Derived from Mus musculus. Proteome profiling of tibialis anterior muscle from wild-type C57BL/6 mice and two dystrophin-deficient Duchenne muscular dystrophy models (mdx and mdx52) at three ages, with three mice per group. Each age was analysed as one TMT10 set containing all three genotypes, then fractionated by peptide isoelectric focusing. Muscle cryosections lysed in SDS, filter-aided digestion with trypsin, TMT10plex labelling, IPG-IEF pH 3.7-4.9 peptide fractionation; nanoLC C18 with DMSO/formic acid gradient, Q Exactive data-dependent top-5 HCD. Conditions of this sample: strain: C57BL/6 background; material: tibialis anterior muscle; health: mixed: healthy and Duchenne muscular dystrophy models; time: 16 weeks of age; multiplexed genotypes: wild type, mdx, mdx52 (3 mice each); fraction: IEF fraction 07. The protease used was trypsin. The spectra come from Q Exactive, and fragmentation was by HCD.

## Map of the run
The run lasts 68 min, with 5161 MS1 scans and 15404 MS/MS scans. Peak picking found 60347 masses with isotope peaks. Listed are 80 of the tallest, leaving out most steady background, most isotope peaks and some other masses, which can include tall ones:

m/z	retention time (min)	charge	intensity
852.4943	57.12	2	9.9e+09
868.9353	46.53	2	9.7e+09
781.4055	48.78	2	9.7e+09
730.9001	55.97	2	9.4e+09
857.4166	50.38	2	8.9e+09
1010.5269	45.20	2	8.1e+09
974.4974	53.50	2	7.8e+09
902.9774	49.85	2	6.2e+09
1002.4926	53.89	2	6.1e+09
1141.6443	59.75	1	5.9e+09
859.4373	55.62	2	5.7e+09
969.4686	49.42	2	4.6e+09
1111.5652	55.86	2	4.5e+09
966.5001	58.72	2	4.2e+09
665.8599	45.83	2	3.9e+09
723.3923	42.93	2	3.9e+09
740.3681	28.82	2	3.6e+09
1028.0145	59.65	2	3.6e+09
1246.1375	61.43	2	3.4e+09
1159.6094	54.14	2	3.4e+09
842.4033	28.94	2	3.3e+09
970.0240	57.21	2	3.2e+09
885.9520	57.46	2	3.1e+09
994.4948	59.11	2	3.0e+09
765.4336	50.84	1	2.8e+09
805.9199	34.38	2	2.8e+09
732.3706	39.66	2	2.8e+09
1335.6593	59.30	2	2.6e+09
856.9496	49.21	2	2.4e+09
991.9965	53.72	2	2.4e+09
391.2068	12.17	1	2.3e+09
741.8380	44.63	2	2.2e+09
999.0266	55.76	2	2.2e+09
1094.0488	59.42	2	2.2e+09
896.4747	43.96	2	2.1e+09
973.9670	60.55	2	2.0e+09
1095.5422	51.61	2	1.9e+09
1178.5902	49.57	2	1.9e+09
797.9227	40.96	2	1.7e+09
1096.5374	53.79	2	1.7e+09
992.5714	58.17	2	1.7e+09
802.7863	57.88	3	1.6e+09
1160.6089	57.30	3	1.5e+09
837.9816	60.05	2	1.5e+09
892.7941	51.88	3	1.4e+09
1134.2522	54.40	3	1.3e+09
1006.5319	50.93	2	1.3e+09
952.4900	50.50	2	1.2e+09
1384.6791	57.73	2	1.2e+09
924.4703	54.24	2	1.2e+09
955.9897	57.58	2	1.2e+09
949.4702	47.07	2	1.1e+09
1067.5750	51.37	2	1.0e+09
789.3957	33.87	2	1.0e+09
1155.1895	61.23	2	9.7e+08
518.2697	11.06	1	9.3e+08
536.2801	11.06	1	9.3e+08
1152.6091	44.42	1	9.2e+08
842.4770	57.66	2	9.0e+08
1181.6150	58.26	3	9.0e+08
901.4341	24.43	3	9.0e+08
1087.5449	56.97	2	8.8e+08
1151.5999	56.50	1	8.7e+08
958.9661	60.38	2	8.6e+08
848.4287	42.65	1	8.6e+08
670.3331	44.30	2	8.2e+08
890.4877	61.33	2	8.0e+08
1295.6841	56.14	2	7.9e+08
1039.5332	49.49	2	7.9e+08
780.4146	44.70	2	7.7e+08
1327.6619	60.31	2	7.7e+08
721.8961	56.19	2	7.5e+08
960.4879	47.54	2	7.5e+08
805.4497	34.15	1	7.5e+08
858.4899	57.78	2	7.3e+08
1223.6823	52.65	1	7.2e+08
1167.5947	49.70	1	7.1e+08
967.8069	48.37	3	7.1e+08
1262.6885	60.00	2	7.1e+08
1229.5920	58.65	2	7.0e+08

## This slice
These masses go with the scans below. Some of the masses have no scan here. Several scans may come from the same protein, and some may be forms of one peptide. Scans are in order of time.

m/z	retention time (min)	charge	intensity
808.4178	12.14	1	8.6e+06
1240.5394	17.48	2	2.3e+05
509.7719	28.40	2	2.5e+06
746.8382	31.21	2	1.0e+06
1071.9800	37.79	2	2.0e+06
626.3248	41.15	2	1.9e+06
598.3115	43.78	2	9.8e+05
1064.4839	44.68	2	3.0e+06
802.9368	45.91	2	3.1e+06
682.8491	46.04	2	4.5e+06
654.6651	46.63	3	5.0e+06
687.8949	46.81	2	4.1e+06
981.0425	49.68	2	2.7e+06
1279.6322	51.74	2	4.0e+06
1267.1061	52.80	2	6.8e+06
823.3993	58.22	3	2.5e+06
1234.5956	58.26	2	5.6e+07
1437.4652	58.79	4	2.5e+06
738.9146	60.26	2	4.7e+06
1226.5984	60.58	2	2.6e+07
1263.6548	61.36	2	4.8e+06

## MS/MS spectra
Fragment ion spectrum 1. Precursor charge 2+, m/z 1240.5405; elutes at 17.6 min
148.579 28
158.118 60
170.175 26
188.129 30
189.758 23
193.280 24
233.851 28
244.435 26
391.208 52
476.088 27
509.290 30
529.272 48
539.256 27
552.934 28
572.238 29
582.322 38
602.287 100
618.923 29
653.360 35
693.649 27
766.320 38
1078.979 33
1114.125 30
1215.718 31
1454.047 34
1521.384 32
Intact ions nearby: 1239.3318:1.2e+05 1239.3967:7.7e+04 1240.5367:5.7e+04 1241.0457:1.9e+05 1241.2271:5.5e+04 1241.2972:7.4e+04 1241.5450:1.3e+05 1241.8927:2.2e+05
Call: no peptide assigned

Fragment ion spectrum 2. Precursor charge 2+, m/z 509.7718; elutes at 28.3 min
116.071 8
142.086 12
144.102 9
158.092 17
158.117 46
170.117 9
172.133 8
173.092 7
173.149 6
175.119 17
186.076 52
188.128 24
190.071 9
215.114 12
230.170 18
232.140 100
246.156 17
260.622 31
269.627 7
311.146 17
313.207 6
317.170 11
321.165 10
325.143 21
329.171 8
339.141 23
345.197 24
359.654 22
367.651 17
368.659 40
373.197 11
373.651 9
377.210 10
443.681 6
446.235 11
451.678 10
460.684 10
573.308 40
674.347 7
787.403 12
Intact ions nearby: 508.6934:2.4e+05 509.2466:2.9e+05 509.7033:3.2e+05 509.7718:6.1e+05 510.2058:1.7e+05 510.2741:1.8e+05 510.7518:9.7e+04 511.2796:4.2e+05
Call: (tmt)-DLDVDGR (prob. 95%)
From: Phosphatidylcholine transfer protein (Pctp, Q5SV41)
Explained peaks: 158.092 (y1-NH3) | 175.119 (y1) | 215.114 (y2-NH3) | 230.170 (cleaved tag) | 232.140 (y2) | 345.197 (b1) | 446.235 (y4) | 573.308 (b3) | 674.347 (y6) | 787.403 (b5)

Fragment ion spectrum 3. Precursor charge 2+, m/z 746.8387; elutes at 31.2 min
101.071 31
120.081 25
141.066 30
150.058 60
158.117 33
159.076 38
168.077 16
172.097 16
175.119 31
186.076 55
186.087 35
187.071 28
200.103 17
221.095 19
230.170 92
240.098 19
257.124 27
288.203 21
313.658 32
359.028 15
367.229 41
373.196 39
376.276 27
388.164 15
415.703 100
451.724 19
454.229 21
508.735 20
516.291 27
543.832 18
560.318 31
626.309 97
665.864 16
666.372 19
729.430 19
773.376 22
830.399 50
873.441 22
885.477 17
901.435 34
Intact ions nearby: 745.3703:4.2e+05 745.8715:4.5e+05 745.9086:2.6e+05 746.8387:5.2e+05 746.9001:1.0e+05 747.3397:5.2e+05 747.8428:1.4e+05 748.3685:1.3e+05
Call: (tmt)-HSGDFGADAQGAM (prob. 99%)
From: Myoglobin (Mb, P04247)
Explained peaks: 101.071 (Q immonium) | 120.081 (F immonium) | 150.058 (y1) | 221.095 (y2) | 230.170 (cleaved tag) | 257.124 (int. AQG) | 367.229 (b1) | 388.164 (y4-H2O) | 415.703 (b6++) | 508.735 (b8++) | 626.309 (b4) | 773.376 (b5) | 830.399 (b6) | 873.441 (a7) | 901.435 (b7)

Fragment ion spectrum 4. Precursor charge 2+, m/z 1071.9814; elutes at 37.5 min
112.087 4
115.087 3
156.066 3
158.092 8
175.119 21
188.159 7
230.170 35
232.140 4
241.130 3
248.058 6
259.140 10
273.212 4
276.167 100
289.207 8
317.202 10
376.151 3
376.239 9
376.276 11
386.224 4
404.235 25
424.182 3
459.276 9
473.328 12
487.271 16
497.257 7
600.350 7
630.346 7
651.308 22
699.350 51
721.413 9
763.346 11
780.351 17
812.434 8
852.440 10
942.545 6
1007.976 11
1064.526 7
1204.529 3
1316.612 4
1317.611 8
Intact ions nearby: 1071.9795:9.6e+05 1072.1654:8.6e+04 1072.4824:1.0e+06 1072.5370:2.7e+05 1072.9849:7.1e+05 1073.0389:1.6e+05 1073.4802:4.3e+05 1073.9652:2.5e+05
Call: (tmt)-SSM(ox)PDLPGAM(ox)DEPYDTR (prob. 90%)
From: Kynurenine--oxoglutarate transaminase 1 (Kyat1, Q8BTY1)
Explained peaks: 112.087 (R-NH3 immonium) | 158.092 (y1-NH3) | 175.119 (y1) | 230.170 (cleaved tag) | 259.140 (y2-NH3) | 276.167 (y2) | 289.207 (a1) | 317.202 (b1) | 376.151 (int. PYD) | 376.239 (a2) | 386.224 (b2-H2O) | 404.235 (b2) | 487.271 (b3-CH4SO) | 651.308 (y5) | 699.350 (b5-CH4SO) | 763.346 (b5) | 780.351 (y6) | 812.434 (b6-CH4SO) | 1316.612 (y12-CH4SO)

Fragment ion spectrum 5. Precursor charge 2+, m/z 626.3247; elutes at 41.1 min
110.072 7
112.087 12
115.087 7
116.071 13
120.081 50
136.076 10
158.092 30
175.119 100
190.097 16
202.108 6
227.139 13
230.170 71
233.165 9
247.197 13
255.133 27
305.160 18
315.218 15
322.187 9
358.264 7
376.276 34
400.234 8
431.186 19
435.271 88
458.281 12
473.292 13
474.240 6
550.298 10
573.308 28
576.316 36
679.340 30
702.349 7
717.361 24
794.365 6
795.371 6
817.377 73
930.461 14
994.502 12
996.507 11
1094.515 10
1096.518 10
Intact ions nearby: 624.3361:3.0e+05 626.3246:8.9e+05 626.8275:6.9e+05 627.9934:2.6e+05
Call: (tmt)-K(succ)DEDLFR (prob. 90%)
From: Barrier-to-autointegration factor (Banf1, O54962)
Explained peaks: 112.087 (R-NH3 immonium) | 120.081 (F immonium) | 158.092 (y1-NH3) | 175.119 (y1) | 230.170 (cleaved tag) | 305.160 (y2-NH3) | 322.187 (y2) | 435.271 (y3) | 458.281 (b1) | 550.298 (y4) | 573.308 (b2) | 679.340 (y5) | 702.349 (b3) | 794.365 (y6) | 817.377 (b4) | 930.461 (b5)

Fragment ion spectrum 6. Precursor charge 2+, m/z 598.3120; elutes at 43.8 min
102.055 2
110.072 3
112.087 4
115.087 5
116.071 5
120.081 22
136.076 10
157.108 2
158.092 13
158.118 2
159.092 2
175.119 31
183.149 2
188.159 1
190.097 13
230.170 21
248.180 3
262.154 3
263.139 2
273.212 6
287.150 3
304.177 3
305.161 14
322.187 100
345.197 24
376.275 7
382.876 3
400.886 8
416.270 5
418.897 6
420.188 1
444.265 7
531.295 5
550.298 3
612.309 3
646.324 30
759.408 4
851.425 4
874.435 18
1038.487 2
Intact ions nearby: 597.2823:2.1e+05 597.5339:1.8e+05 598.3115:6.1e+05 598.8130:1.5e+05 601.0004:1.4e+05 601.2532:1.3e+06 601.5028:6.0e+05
Call: (tmt)-DVSDLDFR (prob. 99%)
From: RNA binding motif protein 6 (Rbm6, S4R1W5)
Explained peaks: 112.087 (R-NH3 immonium) | 120.081 (F immonium) | 157.108 (y1-H2O) | 158.092 (y1-NH3) | 175.119 (y1) | 230.170 (cleaved tag) | 304.177 (y2-H2O) | 305.161 (y2-NH3) | 322.187 (y2) | 345.197 (b1) | 416.270 (a2) | 420.188 (y3-NH3) | 444.265 (b2) | 531.295 (b3) | 550.298 (y4) | 646.324 (b4) | 759.408 (b5) | 851.425 (y7) | 874.435 (b6)

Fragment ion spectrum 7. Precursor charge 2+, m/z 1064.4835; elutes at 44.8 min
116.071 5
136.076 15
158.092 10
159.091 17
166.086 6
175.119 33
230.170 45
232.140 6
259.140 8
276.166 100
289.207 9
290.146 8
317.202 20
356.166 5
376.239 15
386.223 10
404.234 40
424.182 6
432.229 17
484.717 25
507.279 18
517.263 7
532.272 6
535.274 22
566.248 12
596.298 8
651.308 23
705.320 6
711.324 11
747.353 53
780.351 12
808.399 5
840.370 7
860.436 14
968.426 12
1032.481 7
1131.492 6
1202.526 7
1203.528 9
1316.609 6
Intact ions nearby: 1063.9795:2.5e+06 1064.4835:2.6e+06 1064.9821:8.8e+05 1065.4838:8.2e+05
Call: (tmt)-SSMPDLP(ox)GAMDEPYDTR as its M+1 isotope (prob. 60%); (tmt)-SSMPDLPGAM(ox)DEPYDTR as its M+1 isotope (prob. 35%)
The site of the modification is ambiguous.
From: Kynurenine--oxoglutarate transaminase 1 (Kyat1, Q8BTY1)
Explained peaks (top candidate): 136.076 (Y immonium) | 158.092 (y1-NH3) | 175.119 (y1) | 230.170 (cleaved tag) | 259.140 (y2-NH3) | 276.166 (y2) | 289.207 (a1) | 317.202 (b1) | 376.239 (a2) | 386.223 (b2-H2O) | 404.234 (b2) | 507.279 (a3) | 517.263 (b3-H2O) | 535.274 (b3) | 651.308 (y5) | 747.353 (b5) | 780.351 (y6) | 860.436 (b6)

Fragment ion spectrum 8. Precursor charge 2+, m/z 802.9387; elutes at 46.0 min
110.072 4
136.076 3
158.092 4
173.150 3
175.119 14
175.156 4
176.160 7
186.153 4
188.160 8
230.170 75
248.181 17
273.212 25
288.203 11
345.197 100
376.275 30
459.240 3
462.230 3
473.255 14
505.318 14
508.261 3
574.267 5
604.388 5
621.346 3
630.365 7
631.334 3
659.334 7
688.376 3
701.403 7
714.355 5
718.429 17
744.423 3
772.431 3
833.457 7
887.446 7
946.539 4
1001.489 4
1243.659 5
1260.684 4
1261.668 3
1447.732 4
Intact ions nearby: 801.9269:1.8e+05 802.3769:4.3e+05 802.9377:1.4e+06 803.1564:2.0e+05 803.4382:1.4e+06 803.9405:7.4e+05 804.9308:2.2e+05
Call: (tmt)-N(deam)QWIDNVEK(tmt) (prob. 99%)
From: Vinculin (Vcl, Q64727)
Explained peaks: 230.170 (cleaved tag) | 345.197 (b1) | 376.275 (y1) | 473.255 (b2) | 505.318 (y2) | 604.388 (y3) | 631.334 (a3) | 659.334 (b3) | 701.403 (y4-NH3) | 718.429 (y4) | 833.457 (y5) | 887.446 (b5) | 946.539 (y6) | 1001.489 (b6) | 1243.659 (y8-NH3) | 1260.684 (y8)

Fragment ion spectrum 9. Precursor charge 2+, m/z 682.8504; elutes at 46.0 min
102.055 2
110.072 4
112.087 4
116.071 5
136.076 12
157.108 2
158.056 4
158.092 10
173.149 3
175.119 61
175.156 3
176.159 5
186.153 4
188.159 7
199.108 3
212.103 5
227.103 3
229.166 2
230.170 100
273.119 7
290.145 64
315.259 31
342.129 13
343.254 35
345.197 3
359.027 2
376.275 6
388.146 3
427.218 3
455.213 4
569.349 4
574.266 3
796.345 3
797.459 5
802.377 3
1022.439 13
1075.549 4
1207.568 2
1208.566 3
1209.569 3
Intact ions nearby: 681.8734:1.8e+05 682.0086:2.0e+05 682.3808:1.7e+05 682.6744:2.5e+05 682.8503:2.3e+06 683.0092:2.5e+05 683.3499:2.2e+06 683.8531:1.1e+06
Call: (tmt)-LPEDLYN(deam)DR (prob. 99%)
From: Cytochrome b-c1 complex subunit 7 (Uqcrb, Q9D855)
Explained peaks: 102.055 (E immonium) | 112.087 (R-NH3 immonium) | 136.076 (Y immonium) | 157.108 (y1-H2O) | 158.092 (y1-NH3) | 175.119 (y1) | 199.108 (int. PE-CO) | 227.103 (int. PE) | 230.170 (cleaved tag) | 273.119 (y2-NH3) | 290.145 (y2) | 315.259 (a1) | 342.129 (int. PED) | 343.254 (b1) | 388.146 (y3-NH3) | 455.213 (int. PEDL) | 569.349 (b3) | 796.345 (y6) | 797.459 (b5) | 1022.439 (y8) | 1075.549 (b7)

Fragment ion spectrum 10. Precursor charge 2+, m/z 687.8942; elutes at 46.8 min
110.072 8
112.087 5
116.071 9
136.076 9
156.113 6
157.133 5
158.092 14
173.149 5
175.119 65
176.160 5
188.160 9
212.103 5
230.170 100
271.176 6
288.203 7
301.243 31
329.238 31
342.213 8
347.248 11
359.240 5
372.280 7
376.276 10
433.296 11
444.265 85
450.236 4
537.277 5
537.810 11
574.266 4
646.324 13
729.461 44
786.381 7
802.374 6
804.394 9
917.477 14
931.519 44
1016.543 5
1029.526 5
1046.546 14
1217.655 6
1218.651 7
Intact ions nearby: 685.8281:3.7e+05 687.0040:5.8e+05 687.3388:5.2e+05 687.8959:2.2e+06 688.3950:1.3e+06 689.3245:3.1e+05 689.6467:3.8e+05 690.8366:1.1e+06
Call: (tmt)-VN(deam)SDGTLVALR (prob. 99%)
From: Cadherin-13 (Cdh13, Q9WTR5)
Explained peaks: 112.087 (R-NH3 immonium) | 158.092 (y1-NH3) | 175.119 (y1) | 230.170 (cleaved tag) | 271.176 (y2-NH3) | 288.203 (y2) | 301.243 (a1) | 329.238 (b1) | 342.213 (y3-NH3) | 359.240 (y3) | 444.265 (b2) | 646.324 (b4) | 729.461 (y7) | 786.381 (b6-H2O) | 804.394 (b6) | 917.477 (b7) | 931.519 (y9) | 1016.543 (b8) | 1029.526 (y10-NH3) | 1046.546 (y10)

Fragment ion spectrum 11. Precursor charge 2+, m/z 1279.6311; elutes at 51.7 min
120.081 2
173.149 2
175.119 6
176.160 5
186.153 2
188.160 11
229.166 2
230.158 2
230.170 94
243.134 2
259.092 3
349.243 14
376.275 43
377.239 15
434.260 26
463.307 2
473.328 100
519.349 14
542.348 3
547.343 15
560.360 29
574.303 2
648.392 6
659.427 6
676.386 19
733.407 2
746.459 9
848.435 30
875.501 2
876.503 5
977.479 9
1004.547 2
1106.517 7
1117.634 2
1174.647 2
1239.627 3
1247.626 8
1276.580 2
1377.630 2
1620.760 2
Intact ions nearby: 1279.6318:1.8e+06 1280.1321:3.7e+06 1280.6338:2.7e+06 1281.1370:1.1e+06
Call: (tmt)-FGLEGDEESTM(ox)LEESVSPK(tmt) (prob. 99%)
From: Talin-2 (Tln2, Q71LX4)
Explained peaks: 120.081 (F immonium) | 230.170 (cleaved tag) | 243.134 (int. LE) | 259.092 (int. EE) | 349.243 (a1) | 376.275 (y1) | 377.239 (b1) | 434.260 (b2) | 473.328 (y2) | 519.349 (a3) | 542.348 (y3-H2O) | 547.343 (b3) | 560.360 (y3) | 648.392 (a4) | 659.427 (y4) | 676.386 (b4) | 733.407 (b5) | 746.459 (y5) | 848.435 (b6) | 875.501 (y6) | 977.479 (b7) | 1004.547 (y7) | 1106.517 (b8) | 1117.634 (y8) | 1247.626 (y9-NH3) | 1276.580 (b10-H2O) | 1377.630 (b11-CH4SO)

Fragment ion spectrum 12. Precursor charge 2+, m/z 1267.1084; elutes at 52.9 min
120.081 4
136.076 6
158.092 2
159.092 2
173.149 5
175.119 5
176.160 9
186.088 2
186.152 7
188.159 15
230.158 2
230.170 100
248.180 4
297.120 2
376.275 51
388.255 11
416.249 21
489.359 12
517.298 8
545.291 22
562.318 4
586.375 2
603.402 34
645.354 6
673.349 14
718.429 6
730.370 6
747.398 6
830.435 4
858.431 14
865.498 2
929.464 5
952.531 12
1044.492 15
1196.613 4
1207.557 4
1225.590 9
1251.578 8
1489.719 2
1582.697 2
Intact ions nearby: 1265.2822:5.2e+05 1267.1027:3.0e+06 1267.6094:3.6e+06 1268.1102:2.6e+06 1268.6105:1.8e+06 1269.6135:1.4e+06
Call: (tmt)-WEQGQADYMGADSFDNIK(tmt) (prob. 99%)
From: Glycogenin-1 (Gyg1, Q9R062)
Explained peaks: 120.081 (F immonium) | 136.076 (Y immonium) | 158.092 (int. QG-CO) | 159.092 (W immonium) | 186.088 (int. QG) | 230.170 (cleaved tag) | 376.275 (y1) | 388.255 (a1) | 416.249 (b1) | 489.359 (y2) | 517.298 (a2) | 545.291 (b2) | 586.375 (y3-NH3) | 603.402 (y3) | 645.354 (a3) | 673.349 (b3) | 718.429 (y4) | 730.370 (b4) | 830.435 (a5) | 858.431 (b5) | 865.498 (y5) | 929.464 (b6) | 952.531 (y6) | 1044.492 (b7) | 1207.557 (b8) | 1489.719 (y11)

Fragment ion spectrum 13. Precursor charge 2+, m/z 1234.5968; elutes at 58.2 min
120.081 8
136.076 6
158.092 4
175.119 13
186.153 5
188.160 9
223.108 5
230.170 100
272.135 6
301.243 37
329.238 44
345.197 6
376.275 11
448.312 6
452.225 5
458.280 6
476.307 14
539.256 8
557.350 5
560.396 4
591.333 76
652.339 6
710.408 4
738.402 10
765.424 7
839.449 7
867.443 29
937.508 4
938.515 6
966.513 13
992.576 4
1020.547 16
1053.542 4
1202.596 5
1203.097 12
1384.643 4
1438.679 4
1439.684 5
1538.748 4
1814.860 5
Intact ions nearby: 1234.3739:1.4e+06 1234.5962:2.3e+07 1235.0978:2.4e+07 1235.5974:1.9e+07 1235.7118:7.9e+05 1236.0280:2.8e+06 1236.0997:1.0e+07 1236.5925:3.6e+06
Call: (tmt)-VFDFEVSSEDM(ox)ATLLSYNR (prob. 99%)
From: Aldo-keto reductase family 1 member B1 (Akr1b1, P45376)
Explained peaks: 120.081 (F immonium) | 136.076 (Y immonium) | 158.092 (y1-NH3) | 175.119 (y1) | 230.170 (cleaved tag) | 272.135 (y2-NH3) | 301.243 (a1) | 329.238 (b1) | 448.312 (a2) | 452.225 (y3) | 476.307 (b2) | 539.256 (y4) | 591.333 (b3) | 652.339 (y5) | 710.408 (a4) | 738.402 (b4) | 765.424 (y6) | 839.449 (a5) | 867.443 (b5) | 937.508 (y8) | 938.515 (a6) | 966.513 (b6) | 1020.547 (y9-CH4SO) | 1053.542 (b7) | 1202.596 (precursor-CH4SO++) | 1203.097 (precursor-CH4SO++ 13C) | 1384.643 (b10) | 1438.679 (y13-CH4SO) | 1439.684 (y13-CH4SO 13C)

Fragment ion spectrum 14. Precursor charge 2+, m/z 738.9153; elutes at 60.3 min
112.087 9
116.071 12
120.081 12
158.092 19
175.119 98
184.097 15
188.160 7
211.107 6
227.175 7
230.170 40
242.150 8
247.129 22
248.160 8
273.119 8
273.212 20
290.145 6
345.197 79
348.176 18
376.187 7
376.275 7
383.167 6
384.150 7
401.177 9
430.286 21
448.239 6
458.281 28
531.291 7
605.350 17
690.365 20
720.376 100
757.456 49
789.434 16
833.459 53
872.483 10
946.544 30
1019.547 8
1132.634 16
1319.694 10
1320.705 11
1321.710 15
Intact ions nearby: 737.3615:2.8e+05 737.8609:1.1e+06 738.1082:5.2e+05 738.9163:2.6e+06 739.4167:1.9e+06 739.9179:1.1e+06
Call: (tmt)-DLFDLIIQDR (prob. 75%)
Explained peaks: 112.087 (R-NH3 immonium) | 120.081 (F immonium) | 158.092 (y1-NH3) | 175.119 (y1) | 227.175 (int. LI) | 230.170 (cleaved tag) | 242.150 (int. IQ) | 273.119 (y2-NH3) | 290.145 (y2) | 345.197 (b1) | 376.187 (int. LFD) | 401.177 (y3-NH3) | 430.286 (a2) | 458.281 (b2) | 531.291 (y4) | 605.350 (b3) | 720.376 (b4) | 757.456 (y6) | 833.459 (b5) | 872.483 (y7) | 946.544 (b6) | 1019.547 (y8) | 1132.634 (y9)

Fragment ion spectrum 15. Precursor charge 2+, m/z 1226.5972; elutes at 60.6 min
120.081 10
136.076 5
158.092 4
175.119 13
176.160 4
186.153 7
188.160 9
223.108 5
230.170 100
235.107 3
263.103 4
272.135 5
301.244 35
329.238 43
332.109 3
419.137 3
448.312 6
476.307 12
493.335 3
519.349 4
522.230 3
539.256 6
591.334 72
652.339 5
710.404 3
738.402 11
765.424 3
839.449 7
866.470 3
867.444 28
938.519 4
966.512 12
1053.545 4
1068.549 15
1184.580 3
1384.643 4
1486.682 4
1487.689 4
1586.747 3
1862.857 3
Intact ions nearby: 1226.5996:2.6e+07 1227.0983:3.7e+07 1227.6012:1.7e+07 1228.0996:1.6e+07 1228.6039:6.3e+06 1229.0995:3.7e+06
Relative to scan 13, the neutral mass is about 16.00 Da lighter. Shared peaks include scan 13's b5, b6, b7, b10, y1, y4, y5 and y6.
Call: (tmt)-VFDFEVSSEDMATLLSYNR (prob. 99%)
From: Aldo-keto reductase family 1 member B1 (Akr1b1, P45376)
Explained peaks: 120.081 (F immonium) | 136.076 (Y immonium) | 158.092 (y1-NH3) | 175.119 (y1) | 230.170 (cleaved tag) | 235.107 (int. FD-CO) | 263.103 (int. FD) | 272.135 (y2-NH3) | 301.244 (a1) | 329.238 (b1) | 332.109 (int. SED) | 419.137 (int. SSED) | 448.312 (a2) | 476.307 (b2) | 522.230 (y4-NH3) | 539.256 (y4) | 591.334 (b3) | 652.339 (y5) | 710.404 (a4) | 738.402 (b4) | 765.424 (y6) | 839.449 (a5) | 866.470 (y7) | 867.444 (b5) | 938.519 (a6) | 966.512 (b6) | 1053.545 (b7) | 1068.549 (y9) | 1384.643 (b10) | 1486.682 (y13) | 1487.689 (y13 13C)

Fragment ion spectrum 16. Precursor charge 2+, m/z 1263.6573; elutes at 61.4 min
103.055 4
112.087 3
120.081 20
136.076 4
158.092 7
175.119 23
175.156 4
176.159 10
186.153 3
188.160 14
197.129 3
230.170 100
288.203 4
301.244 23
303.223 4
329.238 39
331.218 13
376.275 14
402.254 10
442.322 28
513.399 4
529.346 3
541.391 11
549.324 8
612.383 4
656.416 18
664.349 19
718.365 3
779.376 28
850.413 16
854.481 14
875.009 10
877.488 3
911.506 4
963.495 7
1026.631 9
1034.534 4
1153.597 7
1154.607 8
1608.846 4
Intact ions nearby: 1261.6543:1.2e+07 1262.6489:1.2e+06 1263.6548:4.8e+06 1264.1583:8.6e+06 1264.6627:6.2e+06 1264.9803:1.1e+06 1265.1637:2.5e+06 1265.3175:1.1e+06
Call: (tmt)-VLVDM(ox)DGVLADFESGLLQGFR (prob. 90%)
From: 5'(3')-deoxyribonucleotidase, cytosolic type (Nt5c, Q9JM14)
Explained peaks: 112.087 (R-NH3 immonium) | 120.081 (F immonium) | 158.092 (y1-NH3) | 175.119 (y1) | 230.170 (cleaved tag) | 301.244 (a1) | 329.238 (b1) | 442.322 (b2) | 513.399 (a3) | 541.391 (b3) | 656.416 (b4) | 718.365 (y13-NH3++) | 854.481 (b6-CH4SO) | 877.488 (y8) | 911.506 (b7-CH4SO) | 1153.597 (y10) | 1154.607 (y10 13C) | 1608.846 (y15)

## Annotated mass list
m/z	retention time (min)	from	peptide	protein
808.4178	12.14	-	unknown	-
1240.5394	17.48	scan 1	unknown	-
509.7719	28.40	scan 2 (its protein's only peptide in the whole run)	(tmt)-DLDVDGR	Pctp (rests on one peptide)
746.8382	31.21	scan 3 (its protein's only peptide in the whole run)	(tmt)-HSGDFGADAQGAM	Mb (rests on one peptide)
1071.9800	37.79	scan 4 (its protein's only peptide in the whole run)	(tmt)-SSM(ox)PDLPGAM(ox)DEPYDTR	Kyat1 (rests on one peptide)
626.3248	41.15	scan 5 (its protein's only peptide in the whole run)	(tmt)-K(succ)DEDLFR	Banf1 (rests on one peptide)
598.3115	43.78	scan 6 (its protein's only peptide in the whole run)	(tmt)-DVSDLDFR	Rbm6 (rests on one peptide)
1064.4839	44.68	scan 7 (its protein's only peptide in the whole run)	(tmt)-SSMPDLP(ox)GAMDEPYDTR as its M+1 isotope (site uncertain)	Kyat1 (rests on one peptide)
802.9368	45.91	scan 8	(tmt)-N(deam)QWIDNVEK(tmt)	Vcl
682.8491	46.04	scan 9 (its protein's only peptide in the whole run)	(tmt)-LPEDLYN(deam)DR	Uqcrb (rests on one peptide)
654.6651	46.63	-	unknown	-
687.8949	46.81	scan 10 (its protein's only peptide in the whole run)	(tmt)-VN(deam)SDGTLVALR	Cdh13 (rests on one peptide)
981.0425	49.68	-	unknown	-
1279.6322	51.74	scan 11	(tmt)-FGLEGDEESTM(ox)LEESVSPK(tmt)	Tln2
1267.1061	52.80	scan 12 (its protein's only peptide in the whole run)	(tmt)-WEQGQADYMGADSFDNIK(tmt)	Gyg1 (rests on one peptide)
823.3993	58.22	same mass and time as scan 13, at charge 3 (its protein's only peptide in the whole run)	(tmt)-VFDFEVSSEDM(ox)ATLLSYNR	Akr1b1 (rests on one peptide)
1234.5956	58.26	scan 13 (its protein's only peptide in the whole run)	(tmt)-VFDFEVSSEDM(ox)ATLLSYNR	Akr1b1 (rests on one peptide)
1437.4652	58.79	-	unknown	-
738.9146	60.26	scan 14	(tmt)-DLFDLIIQDR (uncertain)	-
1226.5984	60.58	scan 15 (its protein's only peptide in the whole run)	(tmt)-VFDFEVSSEDMATLLSYNR	Akr1b1 (rests on one peptide)
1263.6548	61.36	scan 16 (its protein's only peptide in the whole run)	(tmt)-VLVDM(ox)DGVLADFESGLLQGFR	Nt5c (rests on one peptide)